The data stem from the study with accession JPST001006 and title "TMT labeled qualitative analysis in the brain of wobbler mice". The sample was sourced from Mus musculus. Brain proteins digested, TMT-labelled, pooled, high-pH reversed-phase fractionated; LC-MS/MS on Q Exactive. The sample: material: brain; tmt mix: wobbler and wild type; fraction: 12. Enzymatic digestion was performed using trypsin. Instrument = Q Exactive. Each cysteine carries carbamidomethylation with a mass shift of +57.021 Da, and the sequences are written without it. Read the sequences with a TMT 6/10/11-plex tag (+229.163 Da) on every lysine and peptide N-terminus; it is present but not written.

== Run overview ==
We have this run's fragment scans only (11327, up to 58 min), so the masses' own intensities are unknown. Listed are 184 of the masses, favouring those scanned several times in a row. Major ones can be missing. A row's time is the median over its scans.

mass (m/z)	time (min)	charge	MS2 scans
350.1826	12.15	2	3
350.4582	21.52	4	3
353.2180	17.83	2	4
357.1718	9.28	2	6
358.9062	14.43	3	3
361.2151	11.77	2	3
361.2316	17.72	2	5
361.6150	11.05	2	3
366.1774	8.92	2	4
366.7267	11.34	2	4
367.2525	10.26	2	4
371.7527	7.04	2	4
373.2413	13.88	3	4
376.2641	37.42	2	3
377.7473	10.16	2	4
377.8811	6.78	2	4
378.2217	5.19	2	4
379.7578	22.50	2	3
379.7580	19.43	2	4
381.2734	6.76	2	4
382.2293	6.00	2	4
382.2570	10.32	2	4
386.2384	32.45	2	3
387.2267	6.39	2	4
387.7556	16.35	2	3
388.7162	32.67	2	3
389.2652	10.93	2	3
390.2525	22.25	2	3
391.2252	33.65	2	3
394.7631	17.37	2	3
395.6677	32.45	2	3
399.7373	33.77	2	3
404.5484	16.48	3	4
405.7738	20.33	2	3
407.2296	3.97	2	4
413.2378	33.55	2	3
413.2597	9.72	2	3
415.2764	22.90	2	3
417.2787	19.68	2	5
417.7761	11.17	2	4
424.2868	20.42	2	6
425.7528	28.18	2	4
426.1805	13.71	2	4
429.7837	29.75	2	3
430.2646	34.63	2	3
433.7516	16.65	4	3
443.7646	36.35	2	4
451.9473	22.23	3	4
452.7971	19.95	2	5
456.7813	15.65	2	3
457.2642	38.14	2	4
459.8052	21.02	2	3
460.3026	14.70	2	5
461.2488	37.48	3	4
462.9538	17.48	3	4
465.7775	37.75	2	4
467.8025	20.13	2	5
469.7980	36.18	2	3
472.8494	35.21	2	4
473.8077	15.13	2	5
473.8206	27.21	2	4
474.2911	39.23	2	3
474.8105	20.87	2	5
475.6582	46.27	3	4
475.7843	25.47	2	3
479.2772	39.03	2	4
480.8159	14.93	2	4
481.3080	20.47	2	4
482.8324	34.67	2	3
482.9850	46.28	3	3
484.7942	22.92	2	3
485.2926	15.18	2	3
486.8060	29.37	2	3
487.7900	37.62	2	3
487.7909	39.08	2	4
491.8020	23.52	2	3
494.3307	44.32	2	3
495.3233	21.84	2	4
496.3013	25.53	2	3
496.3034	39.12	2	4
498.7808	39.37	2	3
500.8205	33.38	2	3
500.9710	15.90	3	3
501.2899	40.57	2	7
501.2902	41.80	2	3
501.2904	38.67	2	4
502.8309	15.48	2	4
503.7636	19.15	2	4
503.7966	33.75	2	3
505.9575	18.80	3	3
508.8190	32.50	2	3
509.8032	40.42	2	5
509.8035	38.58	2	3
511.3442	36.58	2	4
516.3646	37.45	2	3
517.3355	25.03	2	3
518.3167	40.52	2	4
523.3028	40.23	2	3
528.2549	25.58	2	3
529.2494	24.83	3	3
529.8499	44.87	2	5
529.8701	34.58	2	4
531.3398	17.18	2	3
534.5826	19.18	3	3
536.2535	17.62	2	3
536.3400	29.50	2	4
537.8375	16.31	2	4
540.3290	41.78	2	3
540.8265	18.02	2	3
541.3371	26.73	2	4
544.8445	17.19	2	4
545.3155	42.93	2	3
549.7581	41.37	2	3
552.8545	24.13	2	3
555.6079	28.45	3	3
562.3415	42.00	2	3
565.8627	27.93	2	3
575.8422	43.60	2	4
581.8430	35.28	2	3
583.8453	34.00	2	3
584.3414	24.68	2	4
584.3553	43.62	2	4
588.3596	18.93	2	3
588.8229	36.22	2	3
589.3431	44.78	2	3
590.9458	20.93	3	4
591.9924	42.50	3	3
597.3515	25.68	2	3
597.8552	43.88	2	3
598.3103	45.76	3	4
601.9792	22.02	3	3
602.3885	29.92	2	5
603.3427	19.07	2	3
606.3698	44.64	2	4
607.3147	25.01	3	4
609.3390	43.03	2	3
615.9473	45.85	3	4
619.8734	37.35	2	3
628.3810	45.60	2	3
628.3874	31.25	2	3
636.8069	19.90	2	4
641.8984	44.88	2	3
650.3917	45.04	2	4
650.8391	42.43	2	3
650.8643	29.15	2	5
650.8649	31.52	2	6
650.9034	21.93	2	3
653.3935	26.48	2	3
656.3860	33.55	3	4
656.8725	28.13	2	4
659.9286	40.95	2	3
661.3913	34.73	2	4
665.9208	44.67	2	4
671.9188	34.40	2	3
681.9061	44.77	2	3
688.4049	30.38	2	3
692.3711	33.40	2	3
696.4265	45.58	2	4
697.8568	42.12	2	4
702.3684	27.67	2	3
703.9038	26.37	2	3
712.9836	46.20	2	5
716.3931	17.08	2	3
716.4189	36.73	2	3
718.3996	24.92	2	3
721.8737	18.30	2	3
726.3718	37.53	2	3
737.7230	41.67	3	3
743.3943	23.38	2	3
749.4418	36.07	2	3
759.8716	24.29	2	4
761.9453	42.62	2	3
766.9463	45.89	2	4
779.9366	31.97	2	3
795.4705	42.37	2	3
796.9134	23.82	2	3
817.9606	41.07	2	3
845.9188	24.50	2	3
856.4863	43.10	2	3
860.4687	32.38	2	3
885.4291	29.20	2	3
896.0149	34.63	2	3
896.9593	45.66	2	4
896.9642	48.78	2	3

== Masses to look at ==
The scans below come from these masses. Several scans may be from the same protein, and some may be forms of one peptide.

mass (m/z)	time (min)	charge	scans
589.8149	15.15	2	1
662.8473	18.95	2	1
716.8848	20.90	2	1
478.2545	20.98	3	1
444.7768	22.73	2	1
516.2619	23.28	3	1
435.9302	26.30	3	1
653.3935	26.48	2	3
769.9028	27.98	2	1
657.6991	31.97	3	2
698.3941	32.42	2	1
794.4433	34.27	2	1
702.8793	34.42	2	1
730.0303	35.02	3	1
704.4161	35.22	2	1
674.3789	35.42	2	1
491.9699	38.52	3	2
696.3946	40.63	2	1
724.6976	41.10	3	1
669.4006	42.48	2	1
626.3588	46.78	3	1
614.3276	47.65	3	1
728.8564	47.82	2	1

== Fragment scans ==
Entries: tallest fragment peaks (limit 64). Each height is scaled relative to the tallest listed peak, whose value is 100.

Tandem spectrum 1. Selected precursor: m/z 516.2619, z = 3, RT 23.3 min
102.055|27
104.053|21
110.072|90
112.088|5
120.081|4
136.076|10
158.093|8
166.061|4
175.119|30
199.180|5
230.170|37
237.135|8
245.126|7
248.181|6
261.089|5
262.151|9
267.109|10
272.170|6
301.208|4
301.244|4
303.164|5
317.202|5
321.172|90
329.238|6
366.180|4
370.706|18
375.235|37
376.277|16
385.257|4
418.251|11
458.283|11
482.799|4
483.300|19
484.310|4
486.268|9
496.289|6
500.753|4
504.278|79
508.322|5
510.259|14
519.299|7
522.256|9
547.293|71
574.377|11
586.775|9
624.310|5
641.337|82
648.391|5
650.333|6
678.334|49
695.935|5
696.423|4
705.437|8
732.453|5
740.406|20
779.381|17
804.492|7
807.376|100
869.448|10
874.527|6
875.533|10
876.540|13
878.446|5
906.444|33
Identified fragments: y1 = 175.119; y2 = 262.151; y3 = 375.235; y4 = 504.278; y5 = 641.337; y5++ = 321.172; y6 = 740.406; y6++ = 370.706; y7 = 869.448; y8++ = 500.753; b1 = 317.202; b2 = 418.251; b3 = 547.293; b4 = 678.334; b5 = 807.376; b6 = 906.444; b7++ = 522.256; b8++ = 586.775; y1-NH3 = 158.093; y2-NH3 = 245.126; y4-H2O = 486.268; y5-NH3 = 624.310; a3 = 519.299; a5 = 779.381; a6 = 878.446; prec-H2O+++ = 510.259; int. VH = 237.135; int. EM = 261.089; int. HE = 267.109; int. EVH = 366.180; immonium E = 102.055; immonium M = 104.053; immonium H = 110.072; immonium R-NH3 = 112.088; tag ion = 230.170
Suggested sequence: STEMEVHELSR 99%
Source protein: Phosphatase and actin regulator 1 (Phactr1, Q2M3X8)

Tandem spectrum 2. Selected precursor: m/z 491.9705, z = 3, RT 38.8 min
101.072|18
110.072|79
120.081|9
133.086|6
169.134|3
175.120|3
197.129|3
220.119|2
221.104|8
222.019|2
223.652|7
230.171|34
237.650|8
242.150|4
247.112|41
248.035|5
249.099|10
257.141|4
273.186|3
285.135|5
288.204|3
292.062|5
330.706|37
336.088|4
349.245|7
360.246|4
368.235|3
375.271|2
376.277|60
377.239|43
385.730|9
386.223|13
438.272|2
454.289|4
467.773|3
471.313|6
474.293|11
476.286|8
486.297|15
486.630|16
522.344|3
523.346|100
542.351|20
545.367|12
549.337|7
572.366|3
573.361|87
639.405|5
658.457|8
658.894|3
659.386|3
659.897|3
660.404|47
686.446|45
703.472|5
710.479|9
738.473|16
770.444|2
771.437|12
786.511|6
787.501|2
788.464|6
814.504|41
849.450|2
Identified fragments: y1 = 376.277; y2 = 523.346; y3 = 660.404; y3++ = 330.706; y4 = 788.464; y7++ = 549.337; b1 = 377.239; b2 = 474.293; b3 = 573.361; b4 = 686.446; b5 = 814.504; b6++ = 476.286; y4-NH3 = 771.437; y4-NH3++ = 386.223; b6-NH3++ = 467.773; a1 = 349.245; a3 = 545.367; a5 = 786.511; prec-NH3+++ = 486.297; int. PV-CO = 169.134; int. PV = 197.129; int. IQ = 242.150; int. HF-CO = 257.141; int. HF = 285.135; int. PVIQ = 438.272; immonium Q = 101.072; immonium H = 110.072; immonium F = 120.081; tag ion = 230.171; prec-NH3+++ iso1 = 486.630
Suggested sequence: FPVIQHFK 99%
Source protein: Serine/threonine-protein phosphatase 2A activator (Ptpa, P58389)

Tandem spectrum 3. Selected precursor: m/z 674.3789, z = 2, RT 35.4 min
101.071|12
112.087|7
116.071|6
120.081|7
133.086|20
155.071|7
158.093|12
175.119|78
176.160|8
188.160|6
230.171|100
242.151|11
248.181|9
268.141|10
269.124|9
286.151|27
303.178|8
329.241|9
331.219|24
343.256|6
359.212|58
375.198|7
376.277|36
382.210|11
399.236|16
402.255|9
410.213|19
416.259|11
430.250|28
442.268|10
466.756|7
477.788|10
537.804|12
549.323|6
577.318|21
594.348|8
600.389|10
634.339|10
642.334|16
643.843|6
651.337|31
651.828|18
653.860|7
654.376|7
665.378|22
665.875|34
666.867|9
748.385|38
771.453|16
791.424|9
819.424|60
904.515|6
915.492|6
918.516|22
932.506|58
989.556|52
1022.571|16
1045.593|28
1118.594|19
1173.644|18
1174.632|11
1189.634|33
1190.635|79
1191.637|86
Identified fragments: y1 = 175.119; y2 = 303.178; y3 = 416.259; y5 = 600.389; y7 = 771.453; y8 = 918.516; y9 = 989.556; b1 = 359.212; b2 = 430.250; b3 = 577.318; b4 = 634.339; b5 = 748.385; b6 = 819.424; b7 = 932.506; b8 = 1045.593; b9 = 1173.644; y1-NH3 = 158.093; y2-NH3 = 286.151; y3-NH3 = 399.236; b7-NH3 = 915.492; a1 = 331.219; a2 = 402.255; a3 = 549.323; a6 = 791.424; a7 = 904.515; prec-H2O++ = 665.378; prec-NH3++ = 665.875; int. LQ = 242.151; immonium Q = 101.071; immonium R-NH3 = 112.087; immonium F = 120.081; tag ion = 230.171
Suggested sequence: EAFGNALLQR 99%
Source protein: GSK3B-interacting protein (Gskip, Q8BGR8)

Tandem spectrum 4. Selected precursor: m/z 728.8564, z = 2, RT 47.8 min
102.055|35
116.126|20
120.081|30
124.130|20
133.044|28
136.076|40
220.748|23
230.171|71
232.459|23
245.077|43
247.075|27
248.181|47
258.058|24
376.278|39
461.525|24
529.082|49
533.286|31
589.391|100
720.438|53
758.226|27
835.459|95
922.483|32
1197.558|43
Identified fragments: no ion series assigned
Suggested sequence: unassigned

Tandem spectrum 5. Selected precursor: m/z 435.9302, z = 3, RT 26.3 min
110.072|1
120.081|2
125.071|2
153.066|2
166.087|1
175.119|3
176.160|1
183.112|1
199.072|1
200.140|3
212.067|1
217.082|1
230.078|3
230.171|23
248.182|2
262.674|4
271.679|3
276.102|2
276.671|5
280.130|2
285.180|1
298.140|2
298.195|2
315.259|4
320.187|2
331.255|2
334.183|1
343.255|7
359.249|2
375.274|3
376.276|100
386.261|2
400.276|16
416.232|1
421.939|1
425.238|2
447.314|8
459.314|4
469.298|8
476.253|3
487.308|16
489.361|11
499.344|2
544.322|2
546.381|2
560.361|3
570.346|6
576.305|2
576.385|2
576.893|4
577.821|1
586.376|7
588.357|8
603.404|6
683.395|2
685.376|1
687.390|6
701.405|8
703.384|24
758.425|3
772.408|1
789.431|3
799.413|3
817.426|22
Identified fragments: y1 = 376.276; y2 = 489.361; y3 = 603.404; b1 = 343.255; b2 = 400.276; b3 = 487.308; b4 = 588.357; b5 = 703.384; b6 = 817.426; y1-NH3 = 359.249; y3-NH3 = 586.376; y4-NH3 = 701.405; b3-H2O = 469.298; b4-H2O = 570.346; b5-H2O = 685.376; b6-H2O = 799.413; a1 = 315.259; a3 = 459.314; a4 = 560.361; a6 = 789.431; int. TD-H2O = 199.072; int. TD = 217.082; int. DN = 230.078; tag ion = 230.171
Suggested sequence: IGSTDNIK 99%
Source protein: Microtubule-associated protein 2 (Map2, P20357)

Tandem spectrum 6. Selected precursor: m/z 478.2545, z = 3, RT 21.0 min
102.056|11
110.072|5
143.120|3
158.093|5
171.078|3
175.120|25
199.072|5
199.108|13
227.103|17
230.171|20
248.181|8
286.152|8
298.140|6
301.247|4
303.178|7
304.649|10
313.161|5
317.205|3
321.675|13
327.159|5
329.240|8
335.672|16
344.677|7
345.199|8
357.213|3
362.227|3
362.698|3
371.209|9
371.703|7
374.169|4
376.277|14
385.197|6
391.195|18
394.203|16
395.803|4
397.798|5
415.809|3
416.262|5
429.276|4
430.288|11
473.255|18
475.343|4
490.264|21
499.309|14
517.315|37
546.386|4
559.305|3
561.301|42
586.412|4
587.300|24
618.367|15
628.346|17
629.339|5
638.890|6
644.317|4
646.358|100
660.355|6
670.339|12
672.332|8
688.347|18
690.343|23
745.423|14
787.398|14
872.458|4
Identified fragments: y1 = 175.120; y3 = 391.195; y4 = 490.264; y5 = 561.301; y6 = 690.343; y7 = 787.398; y7++ = 394.203; b1 = 329.240; b2 = 430.288; b3 = 517.315; b4 = 646.358; b6 = 872.458; y1-NH3 = 158.093; y2-H2O = 286.152; y3-NH3 = 374.169; y6-H2O = 672.332; y7-H2O++ = 385.197; b3-H2O = 499.309; b4-H2O = 628.346; a1 = 301.247; a4 = 618.367; int. EP-CO = 199.108; int. EP = 227.103; int. PEA = 298.140; immonium E = 102.056; tag ion = 230.171
Suggested sequence: VTSEPEAVSER 99%
Source protein: Microtubule-associated protein 2 (Map2, P20357)

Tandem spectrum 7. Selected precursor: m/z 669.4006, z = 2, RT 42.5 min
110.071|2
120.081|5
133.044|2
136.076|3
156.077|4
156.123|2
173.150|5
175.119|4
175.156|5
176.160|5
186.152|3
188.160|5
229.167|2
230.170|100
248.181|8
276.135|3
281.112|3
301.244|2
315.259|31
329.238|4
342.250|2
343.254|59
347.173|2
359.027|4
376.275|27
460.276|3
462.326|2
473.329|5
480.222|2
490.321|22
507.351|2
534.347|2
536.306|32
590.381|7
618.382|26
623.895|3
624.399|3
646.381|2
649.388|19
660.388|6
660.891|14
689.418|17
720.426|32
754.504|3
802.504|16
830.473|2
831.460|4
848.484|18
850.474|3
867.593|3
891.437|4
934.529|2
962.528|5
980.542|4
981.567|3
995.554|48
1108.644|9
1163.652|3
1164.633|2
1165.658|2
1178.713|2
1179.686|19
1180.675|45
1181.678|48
Identified fragments: y1 = 376.275; y2 = 536.306; y3 = 649.388; y4 = 720.426; y5 = 848.484; y6 = 995.554; b1 = 343.254; b2 = 490.321; b3 = 618.382; b4 = 689.418; b5 = 802.504; b6 = 962.528; y5-NH3 = 831.460; a1 = 315.259; a2 = 462.326; a3 = 590.381; prec-NH3++ = 660.891; int. FQ = 276.135; int. FQA = 347.173; immonium F = 120.081; immonium C(cam) = 133.044; tag ion = 230.170
Suggested sequence: IFQALCK 85%; alternatively LFQAICK 15%
Mass alone cannot separate the I and L versions.
Source protein: Solute carrier family 12 member 2 (Slc12a2, P55012)

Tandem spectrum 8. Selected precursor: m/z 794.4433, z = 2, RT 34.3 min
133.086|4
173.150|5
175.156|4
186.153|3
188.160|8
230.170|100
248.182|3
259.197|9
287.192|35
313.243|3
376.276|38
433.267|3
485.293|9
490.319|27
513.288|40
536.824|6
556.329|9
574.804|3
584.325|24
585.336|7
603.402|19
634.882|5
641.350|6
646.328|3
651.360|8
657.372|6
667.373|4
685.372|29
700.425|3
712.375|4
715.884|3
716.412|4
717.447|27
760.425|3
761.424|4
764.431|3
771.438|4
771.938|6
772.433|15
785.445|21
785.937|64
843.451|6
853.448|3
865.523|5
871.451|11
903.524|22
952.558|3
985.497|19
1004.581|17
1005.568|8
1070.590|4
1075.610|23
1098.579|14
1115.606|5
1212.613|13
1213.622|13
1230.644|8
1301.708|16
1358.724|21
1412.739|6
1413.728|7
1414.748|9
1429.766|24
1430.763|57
Identified fragments: y1 = 376.276; y2 = 490.319; y3 = 603.402; y4 = 717.447; y5 = 903.524; y6 = 1004.581; y7 = 1075.610; y9 = 1301.708; y9++ = 651.360; b1 = 287.192; b3 = 513.288; b4 = 584.325; b5 = 685.372; b6 = 871.451; b7 = 985.497; b8 = 1098.579; b9 = 1212.613; y4-NH3 = 700.425; b6-H2O = 853.448; a1 = 259.197; a3 = 485.293; a4 = 556.329; a6 = 843.451; a8 = 1070.590; prec-H2O++ = 785.445; prec-NH3++ = 785.937; tag ion = 230.170; b9 iso1 = 1213.622
Suggested sequence: GPEATWNLNK 99%
Source protein: Lysosome-associated membrane glycoprotein 5 (Lamp5, Q9D387)

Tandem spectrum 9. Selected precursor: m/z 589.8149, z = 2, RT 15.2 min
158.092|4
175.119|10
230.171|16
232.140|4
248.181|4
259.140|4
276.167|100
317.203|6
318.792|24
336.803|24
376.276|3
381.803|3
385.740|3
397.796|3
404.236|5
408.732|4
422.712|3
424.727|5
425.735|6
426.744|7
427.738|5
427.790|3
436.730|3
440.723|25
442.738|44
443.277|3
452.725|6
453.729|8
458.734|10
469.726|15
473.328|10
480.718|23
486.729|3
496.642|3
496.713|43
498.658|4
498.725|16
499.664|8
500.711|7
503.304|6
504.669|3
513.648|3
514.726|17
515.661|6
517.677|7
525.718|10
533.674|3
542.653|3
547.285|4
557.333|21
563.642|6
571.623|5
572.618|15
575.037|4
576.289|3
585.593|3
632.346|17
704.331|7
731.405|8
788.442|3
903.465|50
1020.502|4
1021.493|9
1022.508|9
Identified fragments: y1 = 175.119; y2 = 276.167; y5 = 547.285; b1 = 317.203; b2 = 404.236; b3 = 503.304; b4 = 632.346; b6 = 788.442; b7 = 903.465; y1-NH3 = 158.092; y2-NH3 = 259.140; y8-H2O++ = 422.712; tag ion = 230.171
Suggested sequence: SSVEVGDTR 99%
Source protein: Gamma-aminobutyric acid receptor subunit gamma-2 (Gabrg2, P22723)

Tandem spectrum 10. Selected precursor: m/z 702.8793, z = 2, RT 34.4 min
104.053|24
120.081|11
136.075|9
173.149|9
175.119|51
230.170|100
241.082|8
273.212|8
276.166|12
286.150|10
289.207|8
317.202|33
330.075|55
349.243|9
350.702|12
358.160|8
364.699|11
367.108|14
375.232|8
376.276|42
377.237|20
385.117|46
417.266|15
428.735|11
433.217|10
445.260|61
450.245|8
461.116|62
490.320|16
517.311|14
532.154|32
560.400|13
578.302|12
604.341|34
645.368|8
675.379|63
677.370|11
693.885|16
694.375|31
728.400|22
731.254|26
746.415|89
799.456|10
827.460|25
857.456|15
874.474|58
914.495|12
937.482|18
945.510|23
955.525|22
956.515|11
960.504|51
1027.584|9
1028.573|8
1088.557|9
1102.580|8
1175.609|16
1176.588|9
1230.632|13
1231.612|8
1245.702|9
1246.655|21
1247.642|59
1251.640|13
Identified fragments: y1 = 175.119; y3 = 450.245; y4 = 578.302; y5 = 677.370; y7 = 960.504; y8 = 1088.557; b1 = 317.202; b2 = 445.260; b4 = 728.400; b5 = 827.460; b6 = 955.525; b7 = 1102.580; b8 = 1230.632; y2-NH3 = 286.150; y3-NH3 = 433.217; a1 = 289.207; a2 = 417.266; prec-H2O++ = 693.885; prec-NH3++ = 694.375; immonium F = 120.081; tag ion = 230.170
Suggested sequence: SQPWVQFQR 99%
Source protein: Protein FAM171A2 (Fam171a2, A2A699)

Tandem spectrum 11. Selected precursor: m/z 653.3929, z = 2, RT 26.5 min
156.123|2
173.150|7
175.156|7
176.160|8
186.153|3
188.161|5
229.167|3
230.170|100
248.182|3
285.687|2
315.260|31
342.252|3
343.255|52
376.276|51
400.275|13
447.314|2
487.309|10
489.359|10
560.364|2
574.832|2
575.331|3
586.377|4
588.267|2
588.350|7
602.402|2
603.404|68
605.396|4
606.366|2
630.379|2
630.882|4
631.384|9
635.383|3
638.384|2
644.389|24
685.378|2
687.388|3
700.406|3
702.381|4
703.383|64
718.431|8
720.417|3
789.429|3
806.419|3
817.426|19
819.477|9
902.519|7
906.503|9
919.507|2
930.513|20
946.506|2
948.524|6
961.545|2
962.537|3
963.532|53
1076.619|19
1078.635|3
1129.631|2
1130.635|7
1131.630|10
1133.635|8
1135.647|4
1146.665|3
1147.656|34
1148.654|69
Same neutral mass as scan 5, in a different charge state and at about the same time. Recurring here: scan 5's b1, b2, b3, b5, b6, y1, y2 and y3.
Identified fragments: y1 = 376.276; y2 = 489.359; y3 = 603.404; y4 = 718.431; y5 = 819.477; y6 = 906.503; y7 = 963.532; b1 = 343.255; b2 = 400.275; b3 = 487.309; b5 = 703.383; b6 = 817.426; b7 = 930.513; y3-NH3 = 586.377; y7-NH3 = 946.506; b5-H2O = 685.378; a1 = 315.260; a6 = 789.429; a7 = 902.519; prec-H2O++ = 644.389; tag ion = 230.170
Suggested sequence: IGSTDNIK 99%
Source protein: Microtubule-associated protein 2 (Map2, P20357)

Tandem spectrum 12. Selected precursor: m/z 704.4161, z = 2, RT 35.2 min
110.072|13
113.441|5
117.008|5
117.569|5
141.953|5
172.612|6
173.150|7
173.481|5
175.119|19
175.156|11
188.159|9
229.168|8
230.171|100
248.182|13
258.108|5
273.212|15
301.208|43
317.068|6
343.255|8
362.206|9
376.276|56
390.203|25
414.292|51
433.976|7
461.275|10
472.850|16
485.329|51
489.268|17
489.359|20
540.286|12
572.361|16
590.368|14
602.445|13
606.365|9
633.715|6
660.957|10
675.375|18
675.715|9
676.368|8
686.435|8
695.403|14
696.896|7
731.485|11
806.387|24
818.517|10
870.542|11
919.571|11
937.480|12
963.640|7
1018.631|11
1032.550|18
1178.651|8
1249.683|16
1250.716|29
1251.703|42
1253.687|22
Identified fragments: y1 = 376.276; y2 = 489.359; y3 = 602.445; y4 = 731.485; y5 = 818.517; y6 = 919.571; y7 = 1018.631; b1 = 390.203; b2 = 489.268; b5 = 806.387; b7 = 1032.550; a1 = 362.206; a2 = 461.275; prec-H2O++ = 695.403; tag ion = 230.171
Suggested sequence: CVTSELLK 99%
Source protein: Eukaryotic translation initiation factor 3 subunit G (Eif3g, Q9Z1D1)

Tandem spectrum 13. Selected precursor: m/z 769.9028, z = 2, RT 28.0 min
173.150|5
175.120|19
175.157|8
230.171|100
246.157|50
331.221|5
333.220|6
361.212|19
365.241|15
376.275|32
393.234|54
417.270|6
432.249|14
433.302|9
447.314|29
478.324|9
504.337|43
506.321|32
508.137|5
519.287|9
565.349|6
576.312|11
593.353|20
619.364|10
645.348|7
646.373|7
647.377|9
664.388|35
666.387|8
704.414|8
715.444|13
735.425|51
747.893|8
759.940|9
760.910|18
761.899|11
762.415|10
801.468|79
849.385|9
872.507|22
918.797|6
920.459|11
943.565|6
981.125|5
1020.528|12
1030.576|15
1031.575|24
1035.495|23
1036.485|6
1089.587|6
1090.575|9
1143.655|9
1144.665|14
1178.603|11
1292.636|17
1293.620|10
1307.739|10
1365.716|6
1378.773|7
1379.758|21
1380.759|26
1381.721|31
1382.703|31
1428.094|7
Identified fragments: y1 = 376.275; y2 = 433.302; y3 = 504.337; y4 = 619.364; y8 = 1020.528; y10 = 1178.603; b1 = 361.212; b2 = 432.249; b3 = 519.287; b4 = 576.312; b7 = 920.459; b8 = 1035.495; a1 = 333.220; prec-H2O++ = 760.910; tag ion = 230.171
Suggested sequence: MASGMNVDAGK 99%
Source protein: Microtubule-associated protein 2 (Map2, P20357)

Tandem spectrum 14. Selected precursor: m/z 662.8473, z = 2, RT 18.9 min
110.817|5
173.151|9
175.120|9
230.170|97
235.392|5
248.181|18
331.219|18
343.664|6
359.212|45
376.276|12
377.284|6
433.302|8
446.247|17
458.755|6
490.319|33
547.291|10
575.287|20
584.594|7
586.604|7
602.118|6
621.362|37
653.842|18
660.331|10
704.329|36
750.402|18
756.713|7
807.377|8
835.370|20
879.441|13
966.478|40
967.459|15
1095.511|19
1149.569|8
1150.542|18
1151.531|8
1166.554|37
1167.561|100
Identified fragments: y1 = 376.276; y3 = 490.319; y4 = 621.362; y5 = 750.402; y6 = 879.441; y7 = 966.478; b1 = 359.212; b2 = 446.247; b3 = 575.287; b4 = 704.329; b5 = 835.370; a1 = 331.219; a3 = 547.291; a5 = 807.377; prec-H2O++ = 653.842; tag ion = 230.170
Suggested sequence: ESEEMGGK 99%
Source protein: Microtubule-associated protein 2 (Map2, P20357)

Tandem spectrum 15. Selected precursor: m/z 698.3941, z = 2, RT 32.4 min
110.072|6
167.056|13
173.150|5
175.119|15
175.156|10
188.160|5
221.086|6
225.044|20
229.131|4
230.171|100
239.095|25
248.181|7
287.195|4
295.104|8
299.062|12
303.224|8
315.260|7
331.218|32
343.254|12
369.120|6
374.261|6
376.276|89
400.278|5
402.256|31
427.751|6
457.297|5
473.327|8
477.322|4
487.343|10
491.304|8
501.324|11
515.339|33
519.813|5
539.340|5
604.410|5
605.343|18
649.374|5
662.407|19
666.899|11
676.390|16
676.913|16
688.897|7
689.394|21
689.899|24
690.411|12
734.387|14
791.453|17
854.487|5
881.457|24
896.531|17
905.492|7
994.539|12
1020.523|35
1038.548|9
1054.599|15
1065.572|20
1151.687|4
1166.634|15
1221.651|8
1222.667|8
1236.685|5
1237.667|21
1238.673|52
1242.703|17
Identified fragments: y1 = 376.276; y2 = 491.304; y3 = 605.343; y4 = 734.387; y5 = 881.457; y6 = 994.539; y7 = 1065.572; b1 = 331.218; b2 = 402.256; b3 = 515.339; b4 = 662.407; b5 = 791.453; b6 = 905.492; b7 = 1020.523; a1 = 303.224; a2 = 374.261; a3 = 487.343; prec-H2O++ = 689.394; tag ion = 230.171; prec-H2O++ iso1 = 689.899
Suggested sequence: TALFENDK 99%
Source protein: Leucine zipper protein 1 (Luzp1, Q8R4U7)

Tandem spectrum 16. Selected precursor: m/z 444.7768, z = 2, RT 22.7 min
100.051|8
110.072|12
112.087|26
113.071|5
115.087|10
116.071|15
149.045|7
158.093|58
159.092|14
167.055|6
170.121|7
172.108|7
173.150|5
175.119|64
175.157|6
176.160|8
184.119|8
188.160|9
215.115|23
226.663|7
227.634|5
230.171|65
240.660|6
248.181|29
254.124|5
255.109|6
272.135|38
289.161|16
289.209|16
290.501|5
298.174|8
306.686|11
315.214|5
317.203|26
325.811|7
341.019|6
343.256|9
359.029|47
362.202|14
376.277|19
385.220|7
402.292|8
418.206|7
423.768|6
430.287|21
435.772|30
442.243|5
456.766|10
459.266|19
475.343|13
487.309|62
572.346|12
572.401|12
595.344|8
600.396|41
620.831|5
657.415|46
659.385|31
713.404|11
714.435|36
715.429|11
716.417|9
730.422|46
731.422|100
Identified fragments: y1 = 175.119; y3 = 289.161; y5 = 459.266; b1 = 317.203; b2 = 430.287; b3 = 487.309; b4 = 600.396; b5 = 657.415; b6 = 714.435; y1-NH3 = 158.093; y2-NH3 = 215.115; y3-NH3 = 272.135; y4-NH3 = 385.220; y5-NH3 = 442.243; a1 = 289.209; a2 = 402.292; a4 = 572.401; prec-H2O++ = 435.772; immonium R-NH3 = 112.087; tag ion = 230.171
Suggested sequence: SLGLGGR 98%
Source protein: Microtubule-associated protein 2 (Map2, P20357)

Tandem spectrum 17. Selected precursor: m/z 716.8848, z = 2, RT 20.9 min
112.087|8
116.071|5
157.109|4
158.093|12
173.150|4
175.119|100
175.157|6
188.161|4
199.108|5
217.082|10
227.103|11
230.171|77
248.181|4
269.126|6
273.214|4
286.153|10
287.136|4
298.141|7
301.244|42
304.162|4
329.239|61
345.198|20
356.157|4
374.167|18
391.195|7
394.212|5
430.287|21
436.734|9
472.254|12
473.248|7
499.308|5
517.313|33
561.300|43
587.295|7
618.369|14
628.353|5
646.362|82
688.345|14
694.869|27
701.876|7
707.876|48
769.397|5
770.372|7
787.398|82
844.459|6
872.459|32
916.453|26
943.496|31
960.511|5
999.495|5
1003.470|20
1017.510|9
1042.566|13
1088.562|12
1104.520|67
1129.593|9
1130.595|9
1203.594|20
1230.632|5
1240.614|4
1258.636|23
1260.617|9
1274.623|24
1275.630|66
The same neutral mass as scan 6, at another charge and at about the same time. Recurring here: scan 6's b1, b2, b4, b6, y1, y3, y5 and y7.
Identified fragments: y1 = 175.119; y2 = 304.162; y3 = 391.195; y5 = 561.300; y7 = 787.398; y9 = 1003.470; y10 = 1104.520; b1 = 329.239; b2 = 430.287; b4 = 646.362; b6 = 872.459; b7 = 943.496; b8 = 1042.566; b9 = 1129.593; b10 = 1258.636; y1-H2O = 157.109; y1-NH3 = 158.093; y2-H2O = 286.153; y2-NH3 = 287.136; y3-NH3 = 374.167; y4-H2O = 472.254; y7-NH3 = 770.372; b3-H2O = 499.308; b4-H2O = 628.353; a1 = 301.244; a4 = 618.369; a6 = 844.459; prec-H2O++ = 707.876; int. EP-CO = 199.108; int. SE = 217.082; int. EP = 227.103; int. PEA = 298.141; immonium R-NH3 = 112.087; tag ion = 230.171; b9 iso1 = 1130.595
Suggested sequence: VTSEPEAVSER 90%
Source protein: Microtubule-associated protein 2 (Map2, P20357)

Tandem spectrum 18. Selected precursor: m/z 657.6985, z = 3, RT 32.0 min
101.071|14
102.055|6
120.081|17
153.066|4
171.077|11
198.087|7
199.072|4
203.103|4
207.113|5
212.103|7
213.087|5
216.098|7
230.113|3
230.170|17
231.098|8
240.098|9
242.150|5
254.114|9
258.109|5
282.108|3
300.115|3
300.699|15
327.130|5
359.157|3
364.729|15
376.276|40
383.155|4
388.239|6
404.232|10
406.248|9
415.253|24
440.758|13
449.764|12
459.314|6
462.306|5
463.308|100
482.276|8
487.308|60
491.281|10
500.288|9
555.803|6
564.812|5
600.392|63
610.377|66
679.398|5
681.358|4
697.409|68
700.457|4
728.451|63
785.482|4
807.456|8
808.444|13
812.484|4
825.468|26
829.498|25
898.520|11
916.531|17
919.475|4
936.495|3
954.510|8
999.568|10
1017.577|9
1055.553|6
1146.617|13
Identified fragments: y1 = 376.276; y2 = 463.308; y3 = 610.377; y4 = 697.409; y5 = 825.468; y6 = 954.510; y7 = 1055.553; b2 = 388.239; b3 = 487.308; b4 = 600.392; b5 = 728.451; b6 = 829.498; b7 = 916.531; b8 = 1017.577; b9 = 1146.617; y4-H2O = 679.398; y5-H2O = 807.456; y5-NH3 = 808.444; y5-H2O++ = 404.232; y6-H2O = 936.495; b7-H2O = 898.520; b8-H2O = 999.568; a3 = 459.314; a5 = 700.457; int. QS-H2O = 198.087; int. TE-CO = 203.103; int. QT-H2O = 212.103; int. TE-H2O = 213.087; int. QS = 216.098; int. QT = 230.113; int. TE = 231.098; int. EQ-H2O = 240.098; int. IQ = 242.150; int. EQ = 258.109; int. TEQ = 359.157; immonium Q = 101.071; immonium E = 102.055; immonium F = 120.081; tag ion = 230.170
Suggested sequence: TGVIQTSTEQSFSK 99%
Source protein: Microtubule-associated protein 2 (Map2, P20357)

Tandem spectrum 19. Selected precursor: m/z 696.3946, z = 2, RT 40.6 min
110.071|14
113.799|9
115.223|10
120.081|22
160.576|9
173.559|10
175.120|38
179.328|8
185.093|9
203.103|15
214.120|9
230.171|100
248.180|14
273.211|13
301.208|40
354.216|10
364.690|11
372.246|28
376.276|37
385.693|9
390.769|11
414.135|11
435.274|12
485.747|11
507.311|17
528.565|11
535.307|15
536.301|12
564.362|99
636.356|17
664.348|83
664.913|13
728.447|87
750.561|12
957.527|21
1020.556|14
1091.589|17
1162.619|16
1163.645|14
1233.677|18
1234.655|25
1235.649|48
Identified fragments: y1 = 175.120; y3 = 435.274; y6 = 728.447; y8 = 1020.556; y9 = 1091.589; b1 = 301.208; b2 = 372.246; b3 = 535.307; b4 = 664.348; b7 = 957.527; a1 = 273.211; a3 = 507.311; a4 = 636.356; immonium F = 120.081; tag ion = 230.171
Suggested sequence: AAYEPPVLFR 99%
Source protein: Biogenesis of lysosome-related organelles complex 1 subunit 4 (Bloc1s4, Q8VED2)

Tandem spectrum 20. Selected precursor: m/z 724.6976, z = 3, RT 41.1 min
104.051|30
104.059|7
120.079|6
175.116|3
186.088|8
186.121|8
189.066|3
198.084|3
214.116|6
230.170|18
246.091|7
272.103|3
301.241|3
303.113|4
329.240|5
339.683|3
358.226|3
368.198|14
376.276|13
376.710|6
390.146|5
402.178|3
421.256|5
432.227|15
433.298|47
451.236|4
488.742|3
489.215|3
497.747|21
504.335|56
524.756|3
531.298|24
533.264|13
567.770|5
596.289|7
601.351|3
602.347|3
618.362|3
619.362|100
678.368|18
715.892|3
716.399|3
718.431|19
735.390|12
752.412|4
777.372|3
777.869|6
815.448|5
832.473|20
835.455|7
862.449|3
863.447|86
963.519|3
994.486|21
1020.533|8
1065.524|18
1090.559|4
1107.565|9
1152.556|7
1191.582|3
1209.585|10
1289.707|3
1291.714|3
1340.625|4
Relative to scan 13, this peptide measures about 633.28 Da heavier. The peaks in common include that scan's y1, y2, y3, y4 and y8. Moved by the same mass: that scan's b1 to 994.486 (b7 here), b2 to 1065.524 (b8 here), b3 to 1152.556 (b9 here), b4 to 1209.585 (b10 here).
Identified fragments: y1 = 376.276; y2 = 433.298; y3 = 504.335; y4 = 619.362; y5 = 718.431; y6 = 832.473; y7 = 963.519; y8 = 1020.533; y9 = 1107.565; b1 = 329.240; b3 = 531.298; b4 = 678.368; b5 = 735.390; b6 = 863.447; b7 = 994.486; b8 = 1065.524; b9 = 1152.556; b10 = 1209.585; b11 = 1340.625; y4-H2O = 601.351; y6-NH3 = 815.448; a1 = 301.241; a6 = 835.455; int. GQ = 186.088; int. MN = 246.091; int. GMN = 303.113; int. SGMN = 390.146; int. GMNV = 402.178; immonium M = 104.051; immonium F = 120.079; tag ion = 230.170
Suggested sequence: VSDFGQMASGMNVDAGK 99%
Source protein: Microtubule-associated protein 2 (Map2, P20357)

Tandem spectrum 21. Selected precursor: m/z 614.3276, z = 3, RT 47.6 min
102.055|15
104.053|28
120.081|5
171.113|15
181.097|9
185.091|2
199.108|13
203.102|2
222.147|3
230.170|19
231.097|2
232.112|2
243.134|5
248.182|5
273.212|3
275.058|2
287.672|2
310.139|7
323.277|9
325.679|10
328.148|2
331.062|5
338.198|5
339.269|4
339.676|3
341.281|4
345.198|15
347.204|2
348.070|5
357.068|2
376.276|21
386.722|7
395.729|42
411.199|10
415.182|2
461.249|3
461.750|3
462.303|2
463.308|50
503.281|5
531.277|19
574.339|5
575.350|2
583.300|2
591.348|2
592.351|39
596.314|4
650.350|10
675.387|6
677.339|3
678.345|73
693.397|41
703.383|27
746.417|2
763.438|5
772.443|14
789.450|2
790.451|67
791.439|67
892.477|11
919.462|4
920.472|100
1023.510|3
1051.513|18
Identified fragments: y1 = 376.276; y2 = 463.308; y3 = 592.351; y4 = 693.397; y4++ = 347.204; y5 = 790.451; y5++ = 395.729; y6++ = 461.249; b1 = 345.198; b2 = 531.277; b3 = 678.345; b5 = 920.472; b6 = 1051.513; y3-H2O = 574.339; y3-H2O++ = 287.672; y4-H2O = 675.387; y4-H2O++ = 338.198; y5-H2O = 772.443; y5-H2O++ = 386.722; a2 = 503.281; a3 = 650.350; a5 = 892.477; int. PT-CO = 171.113; int. PT-H2O = 181.097; int. PT = 199.108; int. TE-CO = 203.102; int. TE = 231.097; int. IE = 243.134; int. PTE-H2O = 310.139; int. PTE = 328.148; int. PTES = 415.182; immonium E = 102.055; immonium M = 104.053; immonium F = 120.081; tag ion = 230.170; y6++ iso1 = 461.750
Suggested sequence: DWFIEMPTESK 90%
Source protein: Microtubule-associated protein 2 (Map2, P20357)

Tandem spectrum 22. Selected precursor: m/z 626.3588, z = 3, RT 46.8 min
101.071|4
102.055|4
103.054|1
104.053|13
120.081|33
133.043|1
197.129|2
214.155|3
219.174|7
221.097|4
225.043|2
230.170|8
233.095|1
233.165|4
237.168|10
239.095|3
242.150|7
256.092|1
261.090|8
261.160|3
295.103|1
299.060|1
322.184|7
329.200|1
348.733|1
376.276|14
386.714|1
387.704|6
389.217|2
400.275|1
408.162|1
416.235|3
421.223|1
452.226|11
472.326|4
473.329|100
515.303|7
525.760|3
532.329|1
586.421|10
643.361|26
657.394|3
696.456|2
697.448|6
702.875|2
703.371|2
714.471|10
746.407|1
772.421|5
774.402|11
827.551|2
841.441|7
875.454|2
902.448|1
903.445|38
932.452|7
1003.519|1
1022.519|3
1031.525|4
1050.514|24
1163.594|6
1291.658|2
Identified fragments: y1 = 376.276; y2 = 473.329; y2++ = 237.168; y4 = 714.471; y5 = 827.551; b2 = 416.235; b3 = 515.303; b4 = 643.361; b5 = 774.402; b6 = 903.445; b7 = 1050.514; b8 = 1163.594; b9 = 1291.658; y4-H2O = 696.456; y4-NH3 = 697.448; a5 = 746.407; a6 = 875.454; a7 = 1022.519; int. IQ-CO = 214.155; int. ME-CO = 233.095; int. FI-CO = 233.165; int. IQ = 242.150; int. ME = 261.090; int. FI = 261.160; int. FIQ = 389.217; int. MEF = 408.162; immonium Q = 101.071; immonium E = 102.055; immonium M = 104.053; immonium F = 120.081; tag ion = 230.170
Suggested sequence: GEVQMEFIQLPK 99%
Source protein: Microtubule-associated protein 2 (Map2, P20357)

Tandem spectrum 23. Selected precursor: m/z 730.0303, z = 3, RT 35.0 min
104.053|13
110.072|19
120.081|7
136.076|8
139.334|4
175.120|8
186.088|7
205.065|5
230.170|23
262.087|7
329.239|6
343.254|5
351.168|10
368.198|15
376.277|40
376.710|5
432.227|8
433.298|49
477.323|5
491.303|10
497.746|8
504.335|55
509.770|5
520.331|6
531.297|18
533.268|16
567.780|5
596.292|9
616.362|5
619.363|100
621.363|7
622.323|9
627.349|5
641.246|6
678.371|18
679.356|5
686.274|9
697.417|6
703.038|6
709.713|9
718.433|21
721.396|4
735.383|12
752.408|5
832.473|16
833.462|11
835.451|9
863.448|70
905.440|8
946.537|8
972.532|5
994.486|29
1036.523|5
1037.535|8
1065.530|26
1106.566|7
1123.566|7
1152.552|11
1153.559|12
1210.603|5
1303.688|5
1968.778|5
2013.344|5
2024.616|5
Against scan 20, this peptide measures about 16.00 Da heavier. Recurring here: that scan's b8, b9, y1, y2, y3, y4, y5 and y6. Shifted by that mass: scan 20's y8 to 1036.523, y9 to 1123.566.
Identified fragments: y1 = 376.277; y2 = 433.298; y3 = 504.335; y4 = 619.363; y5 = 718.433; y6 = 832.473; y8 = 1036.523; y9 = 1123.566; b1 = 329.239; b3 = 531.297; b4 = 678.371; b5 = 735.383; b6 = 863.448; b7 = 994.486; b8 = 1065.530; b9 = 1152.552; y8-CH4SO = 972.532; y8-H2O++ = 509.770; a6 = 835.451; a8 = 1037.535; int. GQ = 186.088; int. GM[Oxidation] = 205.065; int. M[Oxidation]N = 262.087; immonium M = 104.053; immonium F = 120.081; tag ion = 230.170; b9 iso1 = 1153.559
Suggested sequence: VSDFGQMASGM[Oxidation]NVDAGK 99%
Source protein: Microtubule-associated protein 2 (Map2, P20357)

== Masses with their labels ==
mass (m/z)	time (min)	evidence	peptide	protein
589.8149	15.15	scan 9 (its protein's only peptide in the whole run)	SSVEVGDTR	Gabrg2 (rests on one peptide)
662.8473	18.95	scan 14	ESEEMGGK	Map2
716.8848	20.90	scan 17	VTSEPEAVSER	Map2
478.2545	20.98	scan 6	VTSEPEAVSER	Map2
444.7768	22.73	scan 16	SLGLGGR	Map2
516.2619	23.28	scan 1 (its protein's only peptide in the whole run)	STEMEVHELSR	Phactr1 (rests on one peptide)
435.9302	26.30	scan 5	IGSTDNIK	Map2
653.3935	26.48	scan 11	IGSTDNIK	Map2
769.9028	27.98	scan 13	MASGMNVDAGK	Map2
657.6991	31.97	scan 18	TGVIQTSTEQSFSK	Map2
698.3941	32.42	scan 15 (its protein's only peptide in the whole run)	TALFENDK	Luzp1 (rests on one peptide)
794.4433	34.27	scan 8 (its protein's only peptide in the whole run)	GPEATWNLNK	Lamp5 (rests on one peptide)
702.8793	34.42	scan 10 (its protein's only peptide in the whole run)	SQPWVQFQR	Fam171a2 (rests on one peptide)
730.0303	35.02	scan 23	VSDFGQMASGM[Oxidation]NVDAGK	Map2
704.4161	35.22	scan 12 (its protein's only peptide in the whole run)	CVTSELLK	Eif3g (rests on one peptide)
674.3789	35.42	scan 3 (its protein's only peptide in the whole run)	EAFGNALLQR	Gskip (rests on one peptide)
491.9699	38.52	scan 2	FPVIQHFK	Ptpa
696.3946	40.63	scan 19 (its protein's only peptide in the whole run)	AAYEPPVLFR	Bloc1s4 (rests on one peptide)
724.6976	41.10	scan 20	VSDFGQMASGMNVDAGK	Map2
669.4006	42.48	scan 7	IFQALCK	Slc12a2
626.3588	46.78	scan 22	GEVQMEFIQLPK	Map2
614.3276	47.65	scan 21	DWFIEMPTESK	Map2
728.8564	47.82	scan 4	not assigned	-

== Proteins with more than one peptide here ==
- Scans 5, 6, 11, 13, 14, 16, 17, 18, 20, 21, 22 and 23: 9 peptides of Microtubule-associated protein 2 (Map2, P20357). These scans cover residues 262-272, 466-479, 518-528, 687-693, 981-988, 1056-1072, 1196-1207 and 1678-1685 of its 1828 residues.